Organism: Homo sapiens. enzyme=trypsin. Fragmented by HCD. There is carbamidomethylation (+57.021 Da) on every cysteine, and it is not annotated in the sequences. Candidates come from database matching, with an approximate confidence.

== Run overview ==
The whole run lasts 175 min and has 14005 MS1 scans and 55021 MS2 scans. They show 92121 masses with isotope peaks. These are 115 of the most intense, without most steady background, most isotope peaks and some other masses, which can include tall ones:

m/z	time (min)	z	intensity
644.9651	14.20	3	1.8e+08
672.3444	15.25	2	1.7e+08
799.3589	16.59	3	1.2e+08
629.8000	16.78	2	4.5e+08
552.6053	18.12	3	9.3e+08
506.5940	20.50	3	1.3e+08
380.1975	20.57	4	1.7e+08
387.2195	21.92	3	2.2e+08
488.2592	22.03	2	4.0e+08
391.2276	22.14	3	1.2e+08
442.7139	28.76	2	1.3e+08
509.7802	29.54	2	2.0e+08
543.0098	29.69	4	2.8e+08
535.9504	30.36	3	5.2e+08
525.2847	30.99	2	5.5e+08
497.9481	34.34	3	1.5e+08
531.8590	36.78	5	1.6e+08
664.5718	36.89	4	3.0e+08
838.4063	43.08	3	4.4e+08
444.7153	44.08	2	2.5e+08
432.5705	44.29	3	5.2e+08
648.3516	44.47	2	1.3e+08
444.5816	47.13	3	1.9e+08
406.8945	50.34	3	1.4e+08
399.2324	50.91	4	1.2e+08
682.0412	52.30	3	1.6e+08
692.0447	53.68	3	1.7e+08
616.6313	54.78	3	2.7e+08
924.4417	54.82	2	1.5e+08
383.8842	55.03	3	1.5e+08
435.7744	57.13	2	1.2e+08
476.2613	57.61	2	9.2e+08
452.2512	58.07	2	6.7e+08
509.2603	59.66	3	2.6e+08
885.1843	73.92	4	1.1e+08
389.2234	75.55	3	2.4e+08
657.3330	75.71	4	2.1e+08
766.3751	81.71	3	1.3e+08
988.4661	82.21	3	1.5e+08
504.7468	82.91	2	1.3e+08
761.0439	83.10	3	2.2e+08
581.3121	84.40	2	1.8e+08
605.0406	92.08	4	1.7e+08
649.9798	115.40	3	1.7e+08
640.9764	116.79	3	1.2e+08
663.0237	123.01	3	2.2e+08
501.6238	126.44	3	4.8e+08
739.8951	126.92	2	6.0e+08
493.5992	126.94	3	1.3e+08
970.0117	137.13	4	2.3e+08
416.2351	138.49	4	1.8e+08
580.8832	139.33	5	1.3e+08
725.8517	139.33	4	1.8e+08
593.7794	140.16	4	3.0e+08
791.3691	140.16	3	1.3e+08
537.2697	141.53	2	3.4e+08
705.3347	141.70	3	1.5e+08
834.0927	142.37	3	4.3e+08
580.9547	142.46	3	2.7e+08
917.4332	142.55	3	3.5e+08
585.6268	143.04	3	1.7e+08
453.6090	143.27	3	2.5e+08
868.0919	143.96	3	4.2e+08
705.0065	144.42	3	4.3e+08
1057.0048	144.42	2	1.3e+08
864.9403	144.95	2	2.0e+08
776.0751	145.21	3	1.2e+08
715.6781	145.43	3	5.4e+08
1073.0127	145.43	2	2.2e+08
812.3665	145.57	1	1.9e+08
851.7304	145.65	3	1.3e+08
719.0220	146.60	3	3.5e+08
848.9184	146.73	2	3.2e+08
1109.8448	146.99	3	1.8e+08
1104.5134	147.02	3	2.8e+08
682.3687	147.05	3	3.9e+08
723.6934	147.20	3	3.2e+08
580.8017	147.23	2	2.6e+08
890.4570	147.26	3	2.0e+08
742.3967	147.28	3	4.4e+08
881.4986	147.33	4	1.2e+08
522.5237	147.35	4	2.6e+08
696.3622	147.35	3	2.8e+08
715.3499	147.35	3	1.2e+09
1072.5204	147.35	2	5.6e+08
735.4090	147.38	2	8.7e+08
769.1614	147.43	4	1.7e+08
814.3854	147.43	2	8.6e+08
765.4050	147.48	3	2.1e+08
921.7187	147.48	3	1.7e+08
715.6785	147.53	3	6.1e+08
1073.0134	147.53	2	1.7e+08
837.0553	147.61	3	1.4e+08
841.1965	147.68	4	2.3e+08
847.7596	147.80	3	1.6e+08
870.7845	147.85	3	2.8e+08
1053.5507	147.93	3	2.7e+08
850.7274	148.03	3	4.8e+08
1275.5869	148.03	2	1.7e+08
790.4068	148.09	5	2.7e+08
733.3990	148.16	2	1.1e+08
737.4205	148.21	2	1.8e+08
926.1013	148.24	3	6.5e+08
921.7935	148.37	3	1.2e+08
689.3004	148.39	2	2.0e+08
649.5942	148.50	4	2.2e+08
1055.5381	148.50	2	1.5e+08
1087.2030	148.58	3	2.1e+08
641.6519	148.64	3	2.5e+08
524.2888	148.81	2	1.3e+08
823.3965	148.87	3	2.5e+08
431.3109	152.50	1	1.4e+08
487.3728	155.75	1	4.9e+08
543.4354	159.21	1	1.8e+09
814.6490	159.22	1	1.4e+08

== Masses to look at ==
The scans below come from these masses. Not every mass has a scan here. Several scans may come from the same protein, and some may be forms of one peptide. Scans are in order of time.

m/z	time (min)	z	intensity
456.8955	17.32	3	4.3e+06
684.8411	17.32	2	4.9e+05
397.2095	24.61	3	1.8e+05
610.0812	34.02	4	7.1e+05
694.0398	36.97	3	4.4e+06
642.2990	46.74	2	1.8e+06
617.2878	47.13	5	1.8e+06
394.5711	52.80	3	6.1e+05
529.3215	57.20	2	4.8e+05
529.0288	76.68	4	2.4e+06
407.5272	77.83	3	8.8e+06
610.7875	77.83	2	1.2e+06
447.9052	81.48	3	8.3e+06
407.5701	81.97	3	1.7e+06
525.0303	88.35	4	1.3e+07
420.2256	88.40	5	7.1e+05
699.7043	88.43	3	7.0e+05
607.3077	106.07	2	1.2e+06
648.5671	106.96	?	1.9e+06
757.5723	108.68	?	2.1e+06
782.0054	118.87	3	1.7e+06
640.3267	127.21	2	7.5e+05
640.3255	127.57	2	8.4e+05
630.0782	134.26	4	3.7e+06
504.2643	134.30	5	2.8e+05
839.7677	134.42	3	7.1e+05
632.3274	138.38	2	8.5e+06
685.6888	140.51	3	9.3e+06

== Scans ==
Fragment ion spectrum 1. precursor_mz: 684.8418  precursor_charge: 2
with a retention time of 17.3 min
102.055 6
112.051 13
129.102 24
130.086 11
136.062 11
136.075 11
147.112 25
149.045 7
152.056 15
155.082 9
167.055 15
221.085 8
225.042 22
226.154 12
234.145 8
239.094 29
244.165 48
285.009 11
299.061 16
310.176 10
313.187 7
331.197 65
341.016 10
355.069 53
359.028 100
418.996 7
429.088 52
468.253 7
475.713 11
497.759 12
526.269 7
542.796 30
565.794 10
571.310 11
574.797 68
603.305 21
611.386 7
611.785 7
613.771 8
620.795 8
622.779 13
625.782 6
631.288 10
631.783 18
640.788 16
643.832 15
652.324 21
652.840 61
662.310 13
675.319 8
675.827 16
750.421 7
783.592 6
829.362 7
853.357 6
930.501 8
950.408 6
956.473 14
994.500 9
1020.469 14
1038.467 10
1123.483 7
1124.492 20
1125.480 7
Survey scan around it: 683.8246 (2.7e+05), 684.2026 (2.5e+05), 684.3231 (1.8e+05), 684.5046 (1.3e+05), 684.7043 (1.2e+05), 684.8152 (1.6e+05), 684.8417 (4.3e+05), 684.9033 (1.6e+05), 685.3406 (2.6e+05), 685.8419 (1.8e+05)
Best candidate: YGPGPM[Oxidation]GPKHPSK (0.99)
Identified fragments: {"129.102": "y_1-H2O", "130.086": "y_1-NH3", "136.075": "immonium Y", "147.112": "y_1", "234.145": "y_2", "313.187": "y_3-H2O", "331.197": "y_3", "468.253": "y_4", "497.759": "y_9 2+", "526.269": "y_10 2+", "542.796": "y_11-CH4SO 2+", "565.794": "y_11-H2O 2+", "571.310": "y_12-CH4SO 2+", "574.797": "y_11 2+", "603.305": "y_12 2+", "611.785": "b_12 2+", "652.840": "p-CH4SO 2+", "675.827": "p-H2O 2+", "750.421": "y_7", "994.500": "y_9", "1020.469": "b_10-H2O", "1038.467": "b_10"}

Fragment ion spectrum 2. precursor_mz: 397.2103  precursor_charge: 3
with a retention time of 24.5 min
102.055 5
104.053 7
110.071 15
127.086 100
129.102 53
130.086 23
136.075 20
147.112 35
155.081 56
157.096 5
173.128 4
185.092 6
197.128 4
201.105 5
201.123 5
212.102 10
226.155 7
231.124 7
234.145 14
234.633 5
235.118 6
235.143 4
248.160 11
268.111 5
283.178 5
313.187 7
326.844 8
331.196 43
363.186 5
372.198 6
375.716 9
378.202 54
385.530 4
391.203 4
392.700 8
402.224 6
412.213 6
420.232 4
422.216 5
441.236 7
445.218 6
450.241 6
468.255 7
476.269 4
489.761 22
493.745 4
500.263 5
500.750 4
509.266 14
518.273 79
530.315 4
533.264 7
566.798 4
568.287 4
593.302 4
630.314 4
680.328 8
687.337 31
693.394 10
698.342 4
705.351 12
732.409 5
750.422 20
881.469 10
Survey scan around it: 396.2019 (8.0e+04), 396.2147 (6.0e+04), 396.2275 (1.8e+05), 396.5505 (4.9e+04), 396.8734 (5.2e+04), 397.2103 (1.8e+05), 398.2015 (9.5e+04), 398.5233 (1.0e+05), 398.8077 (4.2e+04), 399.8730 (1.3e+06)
Against scan 1, the neutral mass is about 179.06 Da lighter. The peaks in common include that scan's y_1, y_2, y_3, y_4 and y_7.
Best candidate: GPGPMGPKHPSK (0.99)
Identified fragments: {"104.053": "immonium M", "110.071": "immonium H", "127.086": "a_2", "129.102": "y_1-H2O", "130.086": "y_1-NH3", "147.112": "y_1", "155.081": "b_2", "157.096": "y_3-H2O 2+", "185.092": "internal-PS", "212.102": "b_3", "226.155": "internal-PK", "234.145": "y_2", "234.633": "y_4 2+", "235.118": "internal-HP", "283.178": "internal-GPK", "313.187": "y_3-H2O", "326.844": "y_9 3+", "331.196": "y_3", "375.716": "y_7 2+", "378.202": "y_11 3+", "391.203": "p-H2O 3+", "420.232": "internal-GPKH", "441.236": "y_8 2+", "450.241": "y_4-H2O", "468.255": "y_4", "489.761": "y_9 2+", "509.266": "y_10-H2O 2+", "518.273": "y_10 2+", "566.798": "y_11 2+", "693.394": "y_6", "732.409": "y_7-H2O", "750.422": "y_7", "881.469": "y_8"}

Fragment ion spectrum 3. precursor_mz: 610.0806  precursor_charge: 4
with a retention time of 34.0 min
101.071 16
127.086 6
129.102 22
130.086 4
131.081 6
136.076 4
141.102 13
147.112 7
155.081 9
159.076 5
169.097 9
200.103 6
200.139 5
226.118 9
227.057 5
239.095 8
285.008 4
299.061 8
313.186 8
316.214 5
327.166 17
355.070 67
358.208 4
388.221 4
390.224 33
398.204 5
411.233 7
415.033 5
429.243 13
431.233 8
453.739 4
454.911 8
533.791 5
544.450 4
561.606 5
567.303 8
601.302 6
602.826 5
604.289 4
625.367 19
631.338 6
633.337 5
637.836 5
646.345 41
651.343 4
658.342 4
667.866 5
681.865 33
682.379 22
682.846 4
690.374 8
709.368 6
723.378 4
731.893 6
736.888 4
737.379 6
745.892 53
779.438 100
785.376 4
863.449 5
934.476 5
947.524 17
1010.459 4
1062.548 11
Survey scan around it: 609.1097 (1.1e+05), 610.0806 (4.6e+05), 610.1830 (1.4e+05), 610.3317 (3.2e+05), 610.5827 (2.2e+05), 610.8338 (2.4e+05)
Best candidate: GTAKAPQQGRAPQAQPAPGPGPAGVK (0.90)
Identified fragments: {"101.071": "immonium Q", "127.086": "internal-PG-CO", "129.102": "y_1-H2O", "130.086": "y_1-NH3", "131.081": "a_2", "141.102": "internal-AP-CO", "147.112": "y_1", "155.081": "internal-PG", "159.076": "b_2", "169.097": "internal-AP", "200.103": "internal-QA", "200.139": "internal-AK", "226.118": "internal-PQ", "313.186": "y_7 2+", "358.208": "b_4", "390.224": "y_9 2+", "411.233": "b_5-H2O", "429.243": "b_5", "431.233": "b_13 3+", "454.911": "b_14 3+", "533.791": "b_11 2+", "625.367": "y_7", "637.836": "y_14 2+", "646.345": "b_13 2+", "681.865": "b_14 2+", "682.379": "y_8", "736.888": "b_15-H2O 2+", "737.379": "b_15-NH3 2+", "745.892": "b_15 2+", "779.438": "y_9", "947.524": "y_11"}

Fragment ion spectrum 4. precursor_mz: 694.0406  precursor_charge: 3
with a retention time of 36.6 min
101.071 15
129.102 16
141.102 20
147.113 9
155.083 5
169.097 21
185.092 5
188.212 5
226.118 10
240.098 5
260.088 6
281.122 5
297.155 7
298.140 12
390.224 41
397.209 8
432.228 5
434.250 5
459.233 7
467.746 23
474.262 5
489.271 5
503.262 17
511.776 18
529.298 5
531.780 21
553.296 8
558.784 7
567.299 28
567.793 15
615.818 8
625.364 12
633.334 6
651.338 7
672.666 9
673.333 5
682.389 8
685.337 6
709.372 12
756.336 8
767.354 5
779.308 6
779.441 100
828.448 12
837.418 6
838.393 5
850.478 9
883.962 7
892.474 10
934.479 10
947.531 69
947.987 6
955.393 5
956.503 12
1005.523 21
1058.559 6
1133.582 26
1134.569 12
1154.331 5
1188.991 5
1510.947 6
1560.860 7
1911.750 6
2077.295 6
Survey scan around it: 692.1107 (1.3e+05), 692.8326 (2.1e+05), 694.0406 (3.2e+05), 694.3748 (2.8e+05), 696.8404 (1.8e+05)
Against scan 3, the neutral mass is about 357.19 Da lighter. Shared peaks include that scan's y_1, y_7, y_8, y_9, y_9 2+ and y_11. Moved by the same mass, divided by the ion's charge: that scan's b_13 2+ to 467.746 (b_9 2+ here), b_14 2+ to 503.262 (b_10 2+ here), b_15 2+ to 567.299 (b_11 2+ here).
Best candidate: APQQGRAPQAQPAPGPGPAGVK (0.99)
Identified fragments: {"101.071": "immonium Q", "129.102": "y_1-H2O", "141.102": "a_2", "147.113": "y_1", "155.083": "internal-PG", "169.097": "b_2", "226.118": "internal-PQ", "297.155": "b_3", "390.224": "y_9 2+", "459.233": "b_9-NH3 2+", "467.746": "b_9 2+", "474.262": "y_11 2+", "503.262": "b_10 2+", "558.784": "b_11-NH3 2+", "567.299": "b_11 2+", "615.818": "b_12 2+", "625.364": "y_7", "651.338": "b_13 2+", "682.389": "y_8", "709.372": "b_7", "779.441": "y_9", "828.448": "y_18 2+", "850.478": "y_10", "883.962": "y_19-NH3 2+", "892.474": "y_19 2+", "934.479": "b_9", "947.531": "y_11", "947.987": "y_20-NH3 2+", "956.503": "y_20 2+", "1005.523": "b_10", "1058.559": "y_12-NH3", "1133.582": "b_11"}

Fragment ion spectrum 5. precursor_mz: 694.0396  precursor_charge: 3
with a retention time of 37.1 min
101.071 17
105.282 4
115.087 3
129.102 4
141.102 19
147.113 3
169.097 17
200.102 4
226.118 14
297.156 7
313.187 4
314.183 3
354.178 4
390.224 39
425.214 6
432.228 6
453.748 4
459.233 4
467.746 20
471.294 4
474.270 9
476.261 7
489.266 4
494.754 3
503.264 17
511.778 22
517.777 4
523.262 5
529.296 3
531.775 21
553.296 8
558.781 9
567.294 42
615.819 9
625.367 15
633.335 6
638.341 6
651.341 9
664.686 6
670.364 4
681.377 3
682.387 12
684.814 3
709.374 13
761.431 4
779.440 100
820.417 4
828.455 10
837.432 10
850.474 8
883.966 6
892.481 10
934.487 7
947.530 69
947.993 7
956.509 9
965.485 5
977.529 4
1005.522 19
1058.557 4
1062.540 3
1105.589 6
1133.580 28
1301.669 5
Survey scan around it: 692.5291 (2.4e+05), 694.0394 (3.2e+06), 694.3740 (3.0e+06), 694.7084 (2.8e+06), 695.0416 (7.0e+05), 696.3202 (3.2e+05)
The same precursor as scan 4. Shared peaks include scan 4's y_9, y_9 2+, y_10, y_11, y_11 2+, y_18 2+, y_19 2+ and y_20 2+.
Best candidate: APQQGRAPQAQPAPGPGPAGVK (0.99)
Identified fragments: {"101.071": "immonium Q", "129.102": "y_1-H2O", "141.102": "a_2", "147.113": "y_1", "169.097": "b_2", "200.102": "internal-QA", "226.118": "internal-PQ", "297.156": "b_3", "313.187": "y_7 2+", "354.178": "internal-PQQ", "390.224": "y_9 2+", "425.214": "b_4", "459.233": "b_9-NH3 2+", "467.746": "b_9 2+", "471.294": "y_5", "474.270": "y_11 2+", "494.754": "b_10-NH3 2+", "503.264": "b_10 2+", "558.781": "b_11-NH3 2+", "567.294": "b_11 2+", "615.819": "b_12 2+", "625.367": "y_7", "638.341": "b_6", "651.341": "b_13 2+", "670.364": "y_21 3+", "681.377": "a_7", "682.387": "y_8", "709.374": "b_7", "779.440": "y_9", "828.455": "y_18 2+", "850.474": "y_10", "883.966": "y_19-NH3 2+", "892.481": "y_19 2+", "934.487": "b_9", "947.530": "y_11", "947.993": "y_20-NH3 2+", "956.509": "y_20 2+", "977.529": "a_10", "1005.522": "b_10", "1058.557": "y_12-NH3", "1105.589": "a_11", "1133.580": "b_11", "1301.669": "b_13"}

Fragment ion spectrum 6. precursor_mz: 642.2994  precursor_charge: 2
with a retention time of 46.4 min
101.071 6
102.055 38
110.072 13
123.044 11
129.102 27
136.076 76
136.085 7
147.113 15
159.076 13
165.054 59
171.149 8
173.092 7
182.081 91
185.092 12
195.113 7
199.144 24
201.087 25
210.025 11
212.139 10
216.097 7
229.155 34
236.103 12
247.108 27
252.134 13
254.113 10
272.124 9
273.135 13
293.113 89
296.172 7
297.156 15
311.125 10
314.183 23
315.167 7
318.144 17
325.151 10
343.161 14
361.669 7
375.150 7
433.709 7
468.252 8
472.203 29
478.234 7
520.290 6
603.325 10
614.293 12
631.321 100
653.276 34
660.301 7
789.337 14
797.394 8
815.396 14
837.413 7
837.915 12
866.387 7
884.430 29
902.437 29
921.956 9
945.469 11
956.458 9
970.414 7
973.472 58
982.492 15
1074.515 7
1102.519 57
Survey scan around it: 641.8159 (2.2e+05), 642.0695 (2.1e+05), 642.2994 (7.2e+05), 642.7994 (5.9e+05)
Best candidate: KGQPGYPSSAEY (0.99)
Identified fragments: {"101.071": "immonium Q", "102.055": "immonium E", "136.076": "immonium Y", "159.076": "internal-SA", "173.092": "internal-AE-CO", "182.081": "y_1", "185.092": "internal-PS", "201.087": "internal-AE", "254.113": "internal-PSS-H2O", "272.124": "internal-PSS", "293.113": "y_2-H2O", "296.172": "b_3-H2O", "297.156": "b_3-NH3", "311.125": "y_2", "314.183": "b_3", "318.144": "internal-PGY", "343.161": "internal-PSSA", "375.150": "internal-SSAE", "468.252": "b_5", "472.203": "internal-PSSAE", "478.234": "b_10-H2O 2+", "603.325": "a_6", "614.293": "b_6-NH3", "631.321": "b_6", "653.276": "y_6", "797.394": "b_8-H2O", "815.396": "b_8", "884.430": "b_9-H2O", "902.437": "b_9", "956.458": "b_10-NH3", "970.414": "y_9", "973.472": "b_10", "1074.515": "a_11", "1102.519": "b_11"}

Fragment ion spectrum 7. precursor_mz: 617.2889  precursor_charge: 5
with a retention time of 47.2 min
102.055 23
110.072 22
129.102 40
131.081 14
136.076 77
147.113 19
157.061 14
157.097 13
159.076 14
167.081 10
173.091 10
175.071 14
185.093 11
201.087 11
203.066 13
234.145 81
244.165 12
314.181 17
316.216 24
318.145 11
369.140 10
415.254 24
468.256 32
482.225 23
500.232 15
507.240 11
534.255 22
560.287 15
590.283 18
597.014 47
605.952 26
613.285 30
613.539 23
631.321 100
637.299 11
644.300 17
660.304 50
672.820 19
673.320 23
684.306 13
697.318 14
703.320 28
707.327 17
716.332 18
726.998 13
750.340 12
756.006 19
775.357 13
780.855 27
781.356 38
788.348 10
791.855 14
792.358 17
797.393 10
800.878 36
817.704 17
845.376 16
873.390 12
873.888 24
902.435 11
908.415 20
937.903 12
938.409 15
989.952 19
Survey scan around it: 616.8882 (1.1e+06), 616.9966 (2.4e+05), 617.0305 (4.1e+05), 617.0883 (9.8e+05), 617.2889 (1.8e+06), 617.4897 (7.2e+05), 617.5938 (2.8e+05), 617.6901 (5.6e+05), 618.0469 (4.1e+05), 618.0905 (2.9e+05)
Best candidate: KGQPGYPSSAEYSQPSRASSAYHHASDSK selected as M+2 (0.99)
Identified fragments: {"102.055": "immonium E", "110.072": "immonium H", "129.102": "y_1-H2O", "131.081": "internal-SA-CO", "136.076": "immonium Y", "147.113": "y_1", "157.061": "internal-SS-H2O", "157.097": "internal-PS-CO", "159.076": "internal-SA", "167.081": "internal-PS-H2O", "173.091": "internal-AE-CO", "175.071": "internal-SS", "185.093": "internal-PS", "201.087": "internal-AE", "203.066": "internal-SD", "234.145": "y_2", "314.181": "b_3", "318.145": "internal-PGY", "468.256": "b_5", "507.240": "y_5", "534.255": "y_15 3+", "605.952": "y_17 3+", "613.285": "p-H2O 5+", "631.321": "b_6", "644.300": "y_6", "660.304": "b_19 3+", "703.320": "y_19 3+", "726.998": "y_20 3+", "756.006": "y_21 3+", "780.855": "b_15-NH3 2+", "781.356": "y_7", "792.358": "y_15-NH3 2+", "797.393": "b_8-H2O", "800.878": "y_15 2+", "902.435": "b_9", "908.415": "y_17 2+", "989.952": "b_19 2+"}

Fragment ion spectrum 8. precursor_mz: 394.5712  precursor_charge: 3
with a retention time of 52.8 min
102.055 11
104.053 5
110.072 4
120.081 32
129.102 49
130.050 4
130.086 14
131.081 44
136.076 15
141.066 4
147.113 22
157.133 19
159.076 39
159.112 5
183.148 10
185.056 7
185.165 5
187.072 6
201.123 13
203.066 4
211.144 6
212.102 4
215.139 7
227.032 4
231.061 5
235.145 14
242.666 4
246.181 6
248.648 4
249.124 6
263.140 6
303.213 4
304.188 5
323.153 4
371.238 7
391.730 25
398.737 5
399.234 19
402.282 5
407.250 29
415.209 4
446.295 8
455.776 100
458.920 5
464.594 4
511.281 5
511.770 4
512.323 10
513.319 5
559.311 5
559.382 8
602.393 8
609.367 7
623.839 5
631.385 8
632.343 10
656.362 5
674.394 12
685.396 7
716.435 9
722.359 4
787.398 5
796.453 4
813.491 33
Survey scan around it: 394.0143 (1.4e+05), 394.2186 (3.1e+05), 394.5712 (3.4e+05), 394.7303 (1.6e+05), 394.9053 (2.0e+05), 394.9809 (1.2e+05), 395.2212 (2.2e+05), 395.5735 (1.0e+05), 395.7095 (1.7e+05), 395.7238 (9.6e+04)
Best candidate: SALPPNSLVRK (0.99)
Identified fragments: {"129.102": "y_1-H2O", "130.086": "y_1-NH3", "131.081": "a_2", "141.066": "b_2-H2O", "147.113": "y_1", "159.076": "b_2", "183.148": "internal-LP-CO", "201.123": "internal-SL", "211.144": "internal-LP", "212.102": "internal-PN", "303.213": "y_2", "304.188": "y_8 3+", "398.737": "y_7-NH3 2+", "402.282": "y_3", "407.250": "y_7 2+", "455.776": "y_8 2+", "512.323": "y_9 2+", "602.393": "y_5", "716.435": "y_6", "813.491": "y_7"}

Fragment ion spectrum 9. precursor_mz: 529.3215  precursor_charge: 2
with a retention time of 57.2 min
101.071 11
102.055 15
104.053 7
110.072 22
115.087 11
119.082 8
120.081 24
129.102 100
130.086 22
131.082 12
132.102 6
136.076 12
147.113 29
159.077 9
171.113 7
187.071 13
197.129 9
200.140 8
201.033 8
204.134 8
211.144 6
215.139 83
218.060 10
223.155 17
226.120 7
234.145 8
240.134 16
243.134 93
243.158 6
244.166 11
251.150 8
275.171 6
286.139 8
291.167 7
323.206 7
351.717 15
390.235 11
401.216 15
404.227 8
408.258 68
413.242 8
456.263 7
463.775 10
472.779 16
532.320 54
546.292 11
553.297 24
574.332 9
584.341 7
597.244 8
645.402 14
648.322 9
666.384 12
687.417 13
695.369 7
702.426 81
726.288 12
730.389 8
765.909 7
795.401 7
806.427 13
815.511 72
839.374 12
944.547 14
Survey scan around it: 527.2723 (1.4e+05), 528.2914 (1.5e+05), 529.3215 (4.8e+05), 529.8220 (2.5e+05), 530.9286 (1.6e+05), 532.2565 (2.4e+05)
Best candidate: LELGITQRK (0.99)
Identified fragments: {"101.071": "immonium Q", "102.055": "immonium E", "129.102": "y_1-H2O", "130.086": "y_1-NH3", "147.113": "y_1", "171.113": "internal-LG", "215.139": "a_2", "243.134": "b_2", "323.206": "y_5 2+", "351.717": "y_6 2+", "408.258": "y_7 2+", "413.242": "b_4", "463.775": "y_8-H2O 2+", "472.779": "y_8 2+", "532.320": "y_4", "645.402": "y_5", "702.426": "y_6", "815.511": "y_7", "944.547": "y_8"}

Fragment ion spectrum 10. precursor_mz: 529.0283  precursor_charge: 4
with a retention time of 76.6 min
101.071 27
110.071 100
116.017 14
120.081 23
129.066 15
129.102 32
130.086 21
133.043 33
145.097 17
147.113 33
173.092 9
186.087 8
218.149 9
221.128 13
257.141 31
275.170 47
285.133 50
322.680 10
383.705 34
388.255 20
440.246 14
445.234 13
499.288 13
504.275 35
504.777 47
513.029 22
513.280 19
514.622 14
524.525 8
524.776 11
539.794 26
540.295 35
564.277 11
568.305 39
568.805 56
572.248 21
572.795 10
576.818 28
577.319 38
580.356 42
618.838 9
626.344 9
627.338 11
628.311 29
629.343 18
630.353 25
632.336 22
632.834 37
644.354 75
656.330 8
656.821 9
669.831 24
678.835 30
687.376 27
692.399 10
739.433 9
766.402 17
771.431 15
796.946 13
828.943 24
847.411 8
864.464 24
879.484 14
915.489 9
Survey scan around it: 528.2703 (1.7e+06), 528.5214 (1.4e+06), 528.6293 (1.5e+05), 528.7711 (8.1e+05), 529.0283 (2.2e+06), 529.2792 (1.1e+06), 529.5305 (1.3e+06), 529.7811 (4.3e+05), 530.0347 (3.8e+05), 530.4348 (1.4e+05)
Best candidate: HFTADSALRQQTLPRPM[Oxidation]K (0.99)
Identified fragments: {"101.071": "immonium Q", "110.071": "immonium H", "120.081": "immonium F", "129.102": "y_1-H2O", "130.086": "y_1-NH3", "147.113": "y_1", "257.141": "a_2", "285.133": "b_2", "322.680": "y_5 2+", "440.246": "internal-QTLP", "513.029": "p-CH4SO 4+", "513.280": "p-CH4SO 4+ isotope", "514.622": "y_13 3+", "524.525": "p-H2O 4+", "524.776": "p-NH3 4+", "564.277": "b_10 2+", "572.248": "b_5", "580.356": "y_5-CH4SO", "628.311": "b_11 2+", "644.354": "y_5", "656.330": "b_17 3+", "669.831": "b_12-H2O 2+", "678.835": "b_12 2+", "692.399": "y_11 2+", "739.433": "y_13-CH4SO 2+", "771.431": "y_13 2+", "796.946": "y_14-CH4SO 2+", "828.943": "y_14 2+", "864.464": "y_15 2+"}

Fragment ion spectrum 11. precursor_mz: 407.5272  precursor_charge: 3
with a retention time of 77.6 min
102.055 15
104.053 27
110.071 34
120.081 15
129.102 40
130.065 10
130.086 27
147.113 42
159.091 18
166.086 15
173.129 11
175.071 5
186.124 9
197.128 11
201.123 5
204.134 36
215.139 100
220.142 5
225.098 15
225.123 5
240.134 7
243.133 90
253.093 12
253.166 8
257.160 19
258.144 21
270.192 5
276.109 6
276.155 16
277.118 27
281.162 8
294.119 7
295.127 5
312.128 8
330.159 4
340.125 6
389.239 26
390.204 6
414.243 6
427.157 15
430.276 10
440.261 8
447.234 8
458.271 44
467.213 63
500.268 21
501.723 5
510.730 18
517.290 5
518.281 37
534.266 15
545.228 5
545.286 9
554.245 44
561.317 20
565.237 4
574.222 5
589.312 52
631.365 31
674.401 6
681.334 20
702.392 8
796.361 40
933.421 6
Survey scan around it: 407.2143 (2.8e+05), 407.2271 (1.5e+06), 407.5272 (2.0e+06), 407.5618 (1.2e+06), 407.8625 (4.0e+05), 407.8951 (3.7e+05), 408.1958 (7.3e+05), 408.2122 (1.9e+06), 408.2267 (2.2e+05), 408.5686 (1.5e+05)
Best candidate: LSSHDFSGWGK (0.99)
Identified fragments: {"110.071": "immonium H", "120.081": "immonium F", "129.102": "y_1-H2O", "130.086": "y_1-NH3", "147.113": "y_1", "159.091": "immonium W", "173.129": "a_2", "186.124": "y_2-H2O", "201.123": "b_2", "204.134": "y_2", "294.119": "internal-SSH-H2O", "312.128": "internal-SSH", "340.125": "internal-SHD", "427.157": "internal-SSHD", "447.234": "y_4", "467.213": "y_8 2+", "501.723": "y_9-H2O 2+", "510.730": "y_9 2+", "534.266": "y_5", "554.245": "y_10 2+", "681.334": "y_6", "796.361": "y_7", "933.421": "y_8"}

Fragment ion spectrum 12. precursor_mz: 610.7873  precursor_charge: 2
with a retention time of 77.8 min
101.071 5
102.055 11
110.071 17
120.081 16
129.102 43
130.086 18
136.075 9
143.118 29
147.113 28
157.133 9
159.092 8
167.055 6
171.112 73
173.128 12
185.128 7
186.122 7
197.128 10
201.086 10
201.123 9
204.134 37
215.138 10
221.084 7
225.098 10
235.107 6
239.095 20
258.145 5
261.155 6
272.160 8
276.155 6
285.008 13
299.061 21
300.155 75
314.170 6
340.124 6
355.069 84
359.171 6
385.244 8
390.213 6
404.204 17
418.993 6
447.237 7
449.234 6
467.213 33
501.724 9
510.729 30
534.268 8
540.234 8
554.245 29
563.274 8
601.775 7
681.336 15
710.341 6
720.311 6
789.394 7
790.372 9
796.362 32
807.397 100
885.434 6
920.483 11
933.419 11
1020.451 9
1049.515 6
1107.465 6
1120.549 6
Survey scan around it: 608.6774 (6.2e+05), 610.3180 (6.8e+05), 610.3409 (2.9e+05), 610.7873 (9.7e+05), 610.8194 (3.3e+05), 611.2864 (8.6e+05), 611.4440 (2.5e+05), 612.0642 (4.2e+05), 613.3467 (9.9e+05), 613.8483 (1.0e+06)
The same neutral mass as scan 11, at another charge and at about the same time. The peaks in common include scan 11's y_4, y_5, y_6, y_7, y_8, y_8 2+, y_9 2+ and y_10 2+.
Best candidate: LSSHDFSGWGK (0.99)
Identified fragments: {"110.071": "immonium H", "120.081": "immonium F", "129.102": "y_1-H2O", "130.086": "y_1-NH3", "147.113": "y_1", "159.092": "immonium W", "173.128": "a_2", "186.122": "y_2-H2O", "201.123": "b_2", "204.134": "y_2", "340.124": "internal-SHD", "390.213": "y_3", "447.237": "y_4", "467.213": "y_8 2+", "501.724": "y_9-H2O 2+", "510.729": "y_9 2+", "534.268": "y_5", "554.245": "y_10 2+", "681.336": "y_6", "796.362": "y_7", "933.419": "y_8", "1020.451": "y_9"}
Further peaks fit a co-eluting peptide: VAEIPFNSTNK, 2+, precursor 610.32. Ions: b_2 171.112, y_2 261.155, b_3 300.155, y_4 449.234, y_5 563.274, y_6 710.341, y_7 807.397, y_8 920.483

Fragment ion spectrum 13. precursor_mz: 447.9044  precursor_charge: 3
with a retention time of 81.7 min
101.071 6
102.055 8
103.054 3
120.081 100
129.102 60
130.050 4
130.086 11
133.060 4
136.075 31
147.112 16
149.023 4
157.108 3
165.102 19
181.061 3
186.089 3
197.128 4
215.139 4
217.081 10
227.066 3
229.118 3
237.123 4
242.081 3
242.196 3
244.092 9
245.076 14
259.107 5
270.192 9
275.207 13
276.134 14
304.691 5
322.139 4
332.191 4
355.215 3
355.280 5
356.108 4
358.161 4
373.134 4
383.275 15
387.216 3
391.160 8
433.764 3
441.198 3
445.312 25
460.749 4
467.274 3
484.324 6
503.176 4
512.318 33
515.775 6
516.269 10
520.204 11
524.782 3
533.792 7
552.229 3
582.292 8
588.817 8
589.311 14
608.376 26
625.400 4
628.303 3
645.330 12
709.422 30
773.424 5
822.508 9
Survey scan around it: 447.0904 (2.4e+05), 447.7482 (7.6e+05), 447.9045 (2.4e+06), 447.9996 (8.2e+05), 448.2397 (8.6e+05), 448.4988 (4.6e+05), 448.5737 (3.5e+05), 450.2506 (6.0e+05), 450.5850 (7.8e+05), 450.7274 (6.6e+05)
Best candidate: FQDEITYGLKK (0.99)
Identified fragments: {"101.071": "immonium Q", "102.055": "immonium E", "120.081": "immonium F", "129.102": "y_1-H2O", "130.086": "y_1-NH3", "136.075": "immonium Y", "147.112": "y_1", "197.128": "internal-IT-H2O", "215.139": "internal-IT", "217.081": "internal-DE-CO", "227.066": "internal-DE-H2O", "244.092": "internal-QD", "245.076": "internal-DE", "259.107": "b_2-NH3", "275.207": "y_2", "276.134": "b_2", "304.691": "y_5 2+", "322.139": "internal-TYG", "355.215": "y_6 2+", "358.161": "internal-DEI", "373.134": "internal-QDE", "391.160": "b_3", "445.312": "y_4", "467.274": "y_8-H2O 2+", "503.176": "b_4-NH3", "520.204": "b_4", "524.782": "y_9-H2O 2+", "533.792": "y_9 2+", "588.817": "y_10-H2O 2+", "589.311": "y_10-NH3 2+", "608.376": "y_5", "709.422": "y_6", "822.508": "y_7"}

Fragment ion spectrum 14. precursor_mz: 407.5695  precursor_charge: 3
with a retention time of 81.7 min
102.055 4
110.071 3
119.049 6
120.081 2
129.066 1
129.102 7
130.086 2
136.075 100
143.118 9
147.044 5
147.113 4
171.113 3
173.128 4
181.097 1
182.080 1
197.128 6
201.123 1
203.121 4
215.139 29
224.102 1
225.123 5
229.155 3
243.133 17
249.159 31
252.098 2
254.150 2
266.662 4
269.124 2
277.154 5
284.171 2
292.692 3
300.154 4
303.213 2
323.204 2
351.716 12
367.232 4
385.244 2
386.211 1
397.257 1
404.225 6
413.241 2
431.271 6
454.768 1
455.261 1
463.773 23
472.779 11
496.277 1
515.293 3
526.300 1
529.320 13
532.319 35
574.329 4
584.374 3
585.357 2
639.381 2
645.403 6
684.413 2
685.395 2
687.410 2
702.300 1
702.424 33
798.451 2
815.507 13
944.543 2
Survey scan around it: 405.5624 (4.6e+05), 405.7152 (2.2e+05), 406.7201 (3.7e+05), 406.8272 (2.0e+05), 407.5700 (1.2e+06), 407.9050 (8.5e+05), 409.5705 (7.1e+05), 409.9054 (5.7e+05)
Relative to scan 9, the neutral mass is about 163.06 Da heavier. Recurring here: scan 9's y_4, y_5, y_5 2+, y_6, y_6 2+, y_7, y_8 and y_8 2+.
Best candidate: YLELGITQRK (0.99)
Identified fragments: {"102.055": "immonium E", "129.102": "y_1-H2O", "130.086": "y_1-NH3", "136.075": "immonium Y", "143.118": "internal-LG-CO", "147.113": "y_1", "171.113": "internal-LG", "197.128": "internal-IT-H2O", "215.139": "internal-IT", "225.123": "internal-LE-H2O", "243.133": "internal-LE", "249.159": "a_2", "266.662": "y_4 2+", "277.154": "b_2", "300.154": "internal-ELG", "303.213": "y_2", "323.204": "y_5 2+", "351.716": "y_6 2+", "385.244": "internal-LGIT", "386.211": "internal-TQR", "413.241": "internal-LELG", "431.271": "y_3", "463.773": "y_8-H2O 2+", "472.779": "y_8 2+", "515.293": "y_4-NH3", "529.320": "y_9 2+", "532.319": "y_4", "645.403": "y_5", "684.413": "y_6-H2O", "685.395": "y_6-NH3", "702.424": "y_6", "815.507": "y_7", "944.543": "y_8"}

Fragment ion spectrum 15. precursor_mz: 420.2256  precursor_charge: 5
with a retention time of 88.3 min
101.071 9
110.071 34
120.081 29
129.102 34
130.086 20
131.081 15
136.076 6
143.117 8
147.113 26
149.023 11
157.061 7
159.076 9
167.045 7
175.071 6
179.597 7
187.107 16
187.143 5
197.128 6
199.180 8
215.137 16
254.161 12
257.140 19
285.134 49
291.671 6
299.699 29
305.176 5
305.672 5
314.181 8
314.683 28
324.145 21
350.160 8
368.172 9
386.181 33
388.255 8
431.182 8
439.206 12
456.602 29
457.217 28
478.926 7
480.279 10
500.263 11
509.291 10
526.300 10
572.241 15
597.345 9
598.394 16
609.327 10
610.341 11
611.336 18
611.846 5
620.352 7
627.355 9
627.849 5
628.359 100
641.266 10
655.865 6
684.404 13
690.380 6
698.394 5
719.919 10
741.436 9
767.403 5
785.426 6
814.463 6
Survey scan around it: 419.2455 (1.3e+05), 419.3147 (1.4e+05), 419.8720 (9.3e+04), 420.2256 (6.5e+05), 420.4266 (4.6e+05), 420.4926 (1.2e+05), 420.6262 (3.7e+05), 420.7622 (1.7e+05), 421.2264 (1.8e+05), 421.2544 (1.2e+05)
Relative to scan 10, this peptide measures about 15.99 Da lighter. Recurring here: that scan's b_2, b_5 and y_1. Moved by the same mass, divided by the ion's charge: that scan's y_5 to 628.359, y_5 2+ to 314.683, y_11 2+ to 684.404, y_13 3+ to 509.291.
Best candidate: HFTADSALRQQTLPRPMK (0.99)
Identified fragments: {"101.071": "immonium Q", "110.071": "immonium H", "120.081": "immonium F", "129.102": "y_1-H2O", "130.086": "y_1-NH3", "131.081": "internal-SA-CO", "147.113": "y_1", "159.076": "internal-SA", "187.143": "internal-TL-CO", "197.128": "internal-TL-H2O", "215.137": "internal-TL", "254.161": "internal-PR", "257.140": "a_2", "285.134": "b_2", "314.683": "y_5 2+", "368.172": "b_3-H2O", "386.181": "b_3", "439.206": "b_4-H2O", "456.602": "y_11 3+", "457.217": "b_4", "480.279": "y_12 3+", "509.291": "y_13 3+", "572.241": "b_5", "611.336": "y_5-NH3", "628.359": "y_5", "641.266": "b_6-H2O", "684.404": "y_11 2+", "719.919": "y_12 2+", "741.436": "y_6"}

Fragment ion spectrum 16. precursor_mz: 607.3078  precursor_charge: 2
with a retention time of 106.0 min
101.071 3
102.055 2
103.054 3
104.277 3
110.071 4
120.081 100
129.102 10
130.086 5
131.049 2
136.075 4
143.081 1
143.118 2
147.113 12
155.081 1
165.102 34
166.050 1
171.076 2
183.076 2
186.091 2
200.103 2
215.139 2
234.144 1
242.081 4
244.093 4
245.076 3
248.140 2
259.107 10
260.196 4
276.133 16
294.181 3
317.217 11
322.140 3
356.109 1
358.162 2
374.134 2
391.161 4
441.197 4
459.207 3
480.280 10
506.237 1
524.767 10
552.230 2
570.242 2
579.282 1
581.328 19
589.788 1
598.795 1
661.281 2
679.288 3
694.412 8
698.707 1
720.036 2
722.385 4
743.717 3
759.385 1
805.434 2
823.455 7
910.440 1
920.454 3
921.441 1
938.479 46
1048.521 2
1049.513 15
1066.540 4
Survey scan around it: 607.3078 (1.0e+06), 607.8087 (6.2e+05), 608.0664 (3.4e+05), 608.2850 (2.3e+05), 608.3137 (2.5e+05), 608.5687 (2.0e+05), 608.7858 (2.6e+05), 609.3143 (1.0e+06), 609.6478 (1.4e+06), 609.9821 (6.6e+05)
Against scan 13, the neutral mass is about 128.09 Da lighter. Recurring here: scan 13's b_2, b_3 and y_1. Moved by the same mass: scan 13's y_4 to 317.217 (y_3 here), y_5 to 480.280 (y_4 here), y_6 to 581.328 (y_5 here), y_7 to 694.412 (y_6 here).
Best candidate: FQDEITYGLK (0.99)
Identified fragments: {"101.071": "immonium Q", "102.055": "immonium E", "120.081": "immonium F", "129.102": "y_1-H2O", "130.086": "y_1-NH3", "136.075": "immonium Y", "147.113": "y_1", "215.139": "internal-IT", "244.093": "internal-QD", "245.076": "internal-DE", "248.140": "a_2", "259.107": "b_2-NH3", "260.196": "y_2", "276.133": "b_2", "317.217": "y_3", "322.140": "internal-TYG", "358.162": "internal-DEI", "374.134": "b_3-NH3", "391.161": "b_3", "459.207": "internal-DEIT", "480.280": "y_4", "524.767": "y_9-H2O 2+", "581.328": "y_5", "598.795": "p-NH3 2+", "694.412": "y_6", "823.455": "y_7", "938.479": "y_8", "1048.521": "y_9-H2O", "1066.540": "y_9"}

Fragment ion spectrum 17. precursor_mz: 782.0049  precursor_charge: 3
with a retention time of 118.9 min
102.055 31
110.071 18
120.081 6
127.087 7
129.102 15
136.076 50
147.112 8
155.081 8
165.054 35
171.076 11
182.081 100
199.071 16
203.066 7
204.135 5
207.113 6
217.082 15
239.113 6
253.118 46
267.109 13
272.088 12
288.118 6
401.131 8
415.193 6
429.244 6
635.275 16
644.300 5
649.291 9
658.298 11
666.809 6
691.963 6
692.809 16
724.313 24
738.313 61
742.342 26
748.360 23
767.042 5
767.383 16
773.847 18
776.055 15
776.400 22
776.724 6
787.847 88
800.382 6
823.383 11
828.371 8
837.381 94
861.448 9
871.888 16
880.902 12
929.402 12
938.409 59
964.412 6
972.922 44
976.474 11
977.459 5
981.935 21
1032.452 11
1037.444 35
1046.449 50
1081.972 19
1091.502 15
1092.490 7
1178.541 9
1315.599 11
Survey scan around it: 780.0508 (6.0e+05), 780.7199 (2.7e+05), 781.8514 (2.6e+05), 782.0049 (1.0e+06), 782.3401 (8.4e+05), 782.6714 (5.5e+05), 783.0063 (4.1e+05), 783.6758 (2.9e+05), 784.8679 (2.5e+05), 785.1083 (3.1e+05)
Best candidate: REEGYILDDSHCVVSDSEAY (0.99)
Identified fragments: {"102.055": "immonium E", "110.071": "immonium H", "136.076": "immonium Y", "182.081": "y_1", "199.071": "internal-SE-H2O", "203.066": "internal-DS", "217.082": "internal-SE", "253.118": "y_2", "288.118": "internal-SEA", "415.193": "b_3", "635.275": "b_5", "649.291": "b_11-H2O 2+", "658.298": "b_11 2+", "738.313": "b_12 2+", "748.360": "b_6", "787.847": "b_13 2+", "828.371": "b_14-H2O 2+", "837.381": "b_14 2+", "861.448": "b_7", "871.888": "b_15-H2O 2+", "880.902": "b_15 2+", "929.402": "b_16-H2O 2+", "938.409": "b_16 2+", "972.922": "b_17-H2O 2+", "976.474": "b_8", "981.935": "b_17 2+", "1037.444": "b_18-H2O 2+", "1046.449": "b_18 2+", "1081.972": "b_19 2+", "1091.502": "b_9", "1178.541": "b_10", "1315.599": "b_11"}

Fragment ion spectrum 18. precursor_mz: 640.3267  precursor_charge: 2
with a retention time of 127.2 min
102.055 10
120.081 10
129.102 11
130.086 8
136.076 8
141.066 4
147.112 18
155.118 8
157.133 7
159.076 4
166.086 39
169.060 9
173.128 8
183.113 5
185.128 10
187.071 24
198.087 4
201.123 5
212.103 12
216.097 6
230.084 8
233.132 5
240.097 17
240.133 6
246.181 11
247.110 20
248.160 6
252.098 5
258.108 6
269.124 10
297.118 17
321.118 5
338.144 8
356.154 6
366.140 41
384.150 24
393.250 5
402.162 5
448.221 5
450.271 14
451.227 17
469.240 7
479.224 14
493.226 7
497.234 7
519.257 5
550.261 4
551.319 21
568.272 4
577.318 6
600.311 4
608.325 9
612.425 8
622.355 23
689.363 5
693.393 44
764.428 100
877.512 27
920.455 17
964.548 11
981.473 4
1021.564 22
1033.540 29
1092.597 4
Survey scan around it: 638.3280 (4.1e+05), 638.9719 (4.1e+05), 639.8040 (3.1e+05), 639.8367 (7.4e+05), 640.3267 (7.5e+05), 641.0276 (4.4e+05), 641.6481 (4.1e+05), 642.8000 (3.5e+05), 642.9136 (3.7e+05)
Best candidate: VM[Oxidation]IDDISELTK (0.80)
Identified fragments: {"102.055": "immonium E", "129.102": "y_1-H2O", "130.086": "y_1-NH3", "147.112": "y_1", "183.113": "b_2-CH4SO", "247.110": "b_2", "248.160": "y_2", "577.318": "y_5", "608.325": "p-CH4SO 2+", "920.455": "y_8", "1033.540": "y_9"}

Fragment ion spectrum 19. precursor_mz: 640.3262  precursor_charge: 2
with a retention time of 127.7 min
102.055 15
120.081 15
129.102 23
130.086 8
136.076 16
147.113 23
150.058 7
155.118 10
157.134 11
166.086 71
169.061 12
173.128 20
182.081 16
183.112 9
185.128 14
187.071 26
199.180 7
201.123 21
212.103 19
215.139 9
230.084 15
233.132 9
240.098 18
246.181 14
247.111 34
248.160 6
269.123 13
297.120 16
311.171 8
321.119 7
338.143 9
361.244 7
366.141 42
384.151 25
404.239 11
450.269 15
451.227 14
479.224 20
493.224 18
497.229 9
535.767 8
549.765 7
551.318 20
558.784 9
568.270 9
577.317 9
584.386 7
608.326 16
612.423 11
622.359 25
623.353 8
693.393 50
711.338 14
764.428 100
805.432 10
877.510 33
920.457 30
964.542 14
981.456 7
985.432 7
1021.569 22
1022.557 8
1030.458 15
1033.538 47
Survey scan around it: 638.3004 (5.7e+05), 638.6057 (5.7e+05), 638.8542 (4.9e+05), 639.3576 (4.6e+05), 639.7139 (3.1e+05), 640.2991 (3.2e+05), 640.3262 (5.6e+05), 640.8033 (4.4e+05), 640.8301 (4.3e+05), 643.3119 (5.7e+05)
Best candidate: VM[Oxidation]IDDISELTK (0.99)
Identified fragments: {"102.055": "immonium E", "129.102": "y_1-H2O", "130.086": "y_1-NH3", "147.113": "y_1", "183.112": "b_2-CH4SO", "247.111": "b_2", "248.160": "y_2", "361.244": "y_3", "577.317": "y_5", "608.326": "p-CH4SO 2+", "805.432": "y_7", "920.457": "y_8", "1033.538": "y_9"}

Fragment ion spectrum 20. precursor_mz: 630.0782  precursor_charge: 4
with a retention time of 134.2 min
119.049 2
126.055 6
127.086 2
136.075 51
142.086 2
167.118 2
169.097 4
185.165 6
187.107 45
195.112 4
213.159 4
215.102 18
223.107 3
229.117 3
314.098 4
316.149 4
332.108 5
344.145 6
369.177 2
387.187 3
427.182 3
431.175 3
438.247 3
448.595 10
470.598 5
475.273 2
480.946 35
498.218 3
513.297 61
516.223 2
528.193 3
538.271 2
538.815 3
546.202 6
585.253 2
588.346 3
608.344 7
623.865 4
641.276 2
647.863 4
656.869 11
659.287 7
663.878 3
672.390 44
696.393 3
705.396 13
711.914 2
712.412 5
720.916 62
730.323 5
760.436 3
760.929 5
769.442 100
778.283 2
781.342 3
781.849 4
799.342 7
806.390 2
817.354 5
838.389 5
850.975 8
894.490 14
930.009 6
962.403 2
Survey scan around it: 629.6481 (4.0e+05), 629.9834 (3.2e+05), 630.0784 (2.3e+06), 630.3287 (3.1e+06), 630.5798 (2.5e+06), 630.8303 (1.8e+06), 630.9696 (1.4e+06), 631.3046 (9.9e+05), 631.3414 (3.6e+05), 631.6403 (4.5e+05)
Best candidate: DVESDLASYPPPAVSSSLVSRGRK (0.99)
Identified fragments: {"136.075": "immonium Y", "167.118": "internal-PP-CO", "169.097": "internal-PA", "185.165": "internal-LV-CO", "187.107": "a_2", "195.112": "internal-PP", "213.159": "internal-LV", "215.102": "b_2", "229.117": "internal-VE", "314.098": "internal-ESD-H2O", "316.149": "a_3", "332.108": "internal-ESD", "344.145": "b_3", "387.187": "internal-SDLA", "431.175": "b_4", "448.595": "y_13 3+", "480.946": "y_14 3+", "513.297": "y_15 3+", "528.193": "b_5-H2O", "538.815": "y_10 2+", "546.202": "b_5", "588.346": "y_11 2+", "623.865": "y_12 2+", "641.276": "b_6-H2O", "659.287": "b_6", "663.878": "y_13-NH3 2+", "672.390": "y_13 2+", "711.914": "y_14-H2O 2+", "720.916": "y_14 2+", "730.323": "b_7", "760.436": "y_15-H2O 2+", "760.929": "y_15-NH3 2+", "769.442": "y_15 2+", "799.342": "b_8-H2O", "817.354": "b_8", "850.975": "y_16 2+", "894.490": "y_17 2+", "930.009": "y_18 2+", "962.403": "b_9-H2O"}

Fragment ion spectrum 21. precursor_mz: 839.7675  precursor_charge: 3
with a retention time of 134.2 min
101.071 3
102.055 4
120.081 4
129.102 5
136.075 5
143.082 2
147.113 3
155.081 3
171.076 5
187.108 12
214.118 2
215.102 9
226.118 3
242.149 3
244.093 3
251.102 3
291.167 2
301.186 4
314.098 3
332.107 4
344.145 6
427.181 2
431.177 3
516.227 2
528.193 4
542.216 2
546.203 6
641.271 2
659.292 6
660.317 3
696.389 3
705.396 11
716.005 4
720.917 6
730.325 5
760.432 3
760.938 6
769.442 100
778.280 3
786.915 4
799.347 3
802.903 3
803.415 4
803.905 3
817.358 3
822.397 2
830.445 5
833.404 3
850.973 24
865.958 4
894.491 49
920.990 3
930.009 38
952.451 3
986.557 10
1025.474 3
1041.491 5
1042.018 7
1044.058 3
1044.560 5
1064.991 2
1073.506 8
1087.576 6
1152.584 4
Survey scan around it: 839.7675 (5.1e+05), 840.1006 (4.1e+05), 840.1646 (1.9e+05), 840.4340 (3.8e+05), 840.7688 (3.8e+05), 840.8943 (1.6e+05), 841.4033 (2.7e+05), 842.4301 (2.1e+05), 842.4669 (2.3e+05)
Same neutral mass as scan 20, at another charge and at about the same time. The peaks in common include scan 20's b_6, b_7, b_8, y_14 2+, y_15 2+, y_16 2+, y_17 2+ and y_18 2+.
Best candidate: DVESDLASYPPPAVSSSLVSRGRK (0.90)
Identified fragments: {"102.055": "immonium E", "129.102": "y_1-H2O", "136.075": "immonium Y", "147.113": "y_1", "187.108": "a_2", "215.102": "b_2", "251.102": "internal-SY", "314.098": "internal-ESD-H2O", "332.107": "internal-ESD", "344.145": "b_3", "431.177": "b_4", "528.193": "b_5-H2O", "546.203": "b_5", "641.271": "b_6-H2O", "659.292": "b_6", "720.917": "y_14 2+", "730.325": "b_7", "760.432": "y_15-H2O 2+", "760.938": "y_15-H2O 2+ isotope", "769.442": "y_15 2+", "799.347": "b_8-H2O", "817.358": "b_8", "850.973": "y_16 2+", "894.491": "y_17 2+", "930.009": "y_18 2+", "986.557": "y_19 2+", "1044.058": "y_20 2+", "1044.560": "y_20 2+ isotope", "1087.576": "y_21 2+"}

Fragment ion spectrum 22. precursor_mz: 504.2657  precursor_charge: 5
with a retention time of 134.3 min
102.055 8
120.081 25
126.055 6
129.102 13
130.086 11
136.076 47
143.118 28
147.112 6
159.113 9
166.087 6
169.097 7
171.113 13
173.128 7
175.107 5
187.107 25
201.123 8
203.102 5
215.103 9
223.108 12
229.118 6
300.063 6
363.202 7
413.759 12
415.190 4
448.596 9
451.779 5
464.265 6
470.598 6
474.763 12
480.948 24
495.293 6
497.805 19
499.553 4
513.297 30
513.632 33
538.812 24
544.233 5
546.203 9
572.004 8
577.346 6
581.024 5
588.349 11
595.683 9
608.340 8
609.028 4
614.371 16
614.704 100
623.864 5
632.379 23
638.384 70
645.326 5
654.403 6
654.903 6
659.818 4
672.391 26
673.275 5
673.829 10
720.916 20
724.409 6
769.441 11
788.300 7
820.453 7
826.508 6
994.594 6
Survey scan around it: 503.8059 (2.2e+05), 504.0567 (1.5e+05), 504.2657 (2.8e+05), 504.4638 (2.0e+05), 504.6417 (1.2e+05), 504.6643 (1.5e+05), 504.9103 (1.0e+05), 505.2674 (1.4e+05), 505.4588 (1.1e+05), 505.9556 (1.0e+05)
The same neutral mass as scan 20, in a different charge state and at about the same time. The peaks in common include scan 20's y_11 2+, y_12 2+, y_13 2+, y_13 3+, y_14 2+, y_14 3+, y_15 2+ and y_15 3+.
Best candidate: DVESDLASYPPPAVSSSLVSRGRK (0.90)
Identified fragments: {"102.055": "immonium E", "129.102": "y_1-H2O", "130.086": "y_1-NH3", "136.076": "immonium Y", "147.112": "y_1", "187.107": "a_2", "215.103": "b_2", "363.202": "internal-PPPA", "448.596": "y_13 3+", "451.779": "y_8 2+", "480.948": "y_14 3+", "495.293": "y_9 2+", "513.297": "y_15 3+", "513.632": "y_15 3+ isotope", "538.812": "y_10 2+", "546.203": "b_5", "588.349": "y_11 2+", "623.864": "y_12 2+", "672.391": "y_13 2+", "720.916": "y_14 2+", "769.441": "y_15 2+"}

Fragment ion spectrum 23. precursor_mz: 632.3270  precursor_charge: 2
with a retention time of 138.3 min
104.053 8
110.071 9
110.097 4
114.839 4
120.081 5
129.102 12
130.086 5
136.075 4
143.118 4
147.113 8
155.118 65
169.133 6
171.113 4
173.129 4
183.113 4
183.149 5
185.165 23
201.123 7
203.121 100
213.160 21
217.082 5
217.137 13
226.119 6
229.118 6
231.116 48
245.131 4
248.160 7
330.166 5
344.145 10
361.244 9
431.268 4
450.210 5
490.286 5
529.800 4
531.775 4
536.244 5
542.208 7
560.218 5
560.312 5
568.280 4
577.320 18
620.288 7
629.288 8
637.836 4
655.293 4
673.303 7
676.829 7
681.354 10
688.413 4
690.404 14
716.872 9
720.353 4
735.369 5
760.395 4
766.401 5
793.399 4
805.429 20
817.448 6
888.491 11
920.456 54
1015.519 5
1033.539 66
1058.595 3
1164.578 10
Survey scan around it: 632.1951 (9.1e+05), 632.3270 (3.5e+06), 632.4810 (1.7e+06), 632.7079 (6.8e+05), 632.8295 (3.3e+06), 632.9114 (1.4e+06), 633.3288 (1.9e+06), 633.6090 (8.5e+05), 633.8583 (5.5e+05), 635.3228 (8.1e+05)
Against scan 19, this peptide measures about 16.00 Da lighter. Recurring here: scan 19's y_1, y_2, y_3, y_5, y_7, y_8 and y_9. Shifted by that mass: that scan's b_2 to 231.116.
Best candidate: VMIDDISELTK (0.99)
Identified fragments: {"104.053": "immonium M", "129.102": "y_1-H2O", "130.086": "y_1-NH3", "147.113": "y_1", "173.129": "internal-IS-CO", "183.113": "internal-IS-H2O", "201.123": "internal-IS", "203.121": "a_2", "217.082": "internal-SE", "217.137": "internal-MI-CO", "229.118": "internal-ID", "231.116": "b_2", "245.131": "internal-MI", "248.160": "y_2", "330.166": "internal-ISE", "344.145": "internal-IDD", "361.244": "y_3", "490.286": "y_4", "577.320": "y_5", "690.404": "y_6", "805.429": "y_7", "920.456": "y_8", "1033.539": "y_9", "1164.578": "y_10"}

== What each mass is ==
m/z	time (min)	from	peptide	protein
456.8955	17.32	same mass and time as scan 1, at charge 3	YGPGPM[Oxidation]GPKHPSK	BSN
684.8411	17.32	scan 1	YGPGPM[Oxidation]GPKHPSK	BSN
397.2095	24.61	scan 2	GPGPMGPKHPSK	BSN
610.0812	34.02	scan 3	GTAKAPQQGRAPQAQPAPGPGPAGVK	BSN
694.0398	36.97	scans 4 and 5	APQQGRAPQAQPAPGPGPAGVK	BSN
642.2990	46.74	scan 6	KGQPGYPSSAEY	BSN
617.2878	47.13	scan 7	KGQPGYPSSAEYSQPSRASSAYHHASDSK selected as M+2	BSN
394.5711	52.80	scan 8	SALPPNSLVRK	BSN
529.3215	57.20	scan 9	LELGITQRK	BSN
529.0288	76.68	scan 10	HFTADSALRQQTLPRPM[Oxidation]K	BSN
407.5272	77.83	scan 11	LSSHDFSGWGK	BSN
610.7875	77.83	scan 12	LSSHDFSGWGK	BSN
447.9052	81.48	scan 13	FQDEITYGLKK	BSN
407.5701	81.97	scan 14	YLELGITQRK	BSN
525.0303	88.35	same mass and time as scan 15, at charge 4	HFTADSALRQQTLPRPMK	BSN
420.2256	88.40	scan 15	HFTADSALRQQTLPRPMK	BSN
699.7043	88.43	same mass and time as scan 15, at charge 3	HFTADSALRQQTLPRPMK	BSN
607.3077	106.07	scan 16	FQDEITYGLK	BSN
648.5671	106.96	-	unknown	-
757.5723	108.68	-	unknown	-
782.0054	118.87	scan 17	REEGYILDDSHCVVSDSEAY	BSN
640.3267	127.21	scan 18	VM[Oxidation]IDDISELTK (uncertain)	BSN, if the peptide is right
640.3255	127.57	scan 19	VM[Oxidation]IDDISELTK	BSN
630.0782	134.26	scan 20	DVESDLASYPPPAVSSSLVSRGRK	BSN
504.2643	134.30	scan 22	DVESDLASYPPPAVSSSLVSRGRK	BSN
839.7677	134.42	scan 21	DVESDLASYPPPAVSSSLVSRGRK	BSN
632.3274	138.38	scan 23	VMIDDISELTK	BSN
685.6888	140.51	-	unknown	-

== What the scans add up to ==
- Scans 1, 2, 3, 4, 5, 6, 7, 8, 9, 10, 11, 12, 13, 14, 15, 16, 17, 19, 20, 21, 22 and 23: 16 peptides of Protein bassoon (BSN, Q9UPA5). These scans cover residues 2827-2844, 2882-2892, 2978-2987, 3232-3242, 3334-3346, 3380-3414, 3454-3464, 3555-3574, 3694-3722 and 3847-3872 of its 3926 residues. Scan 18 may belong here too.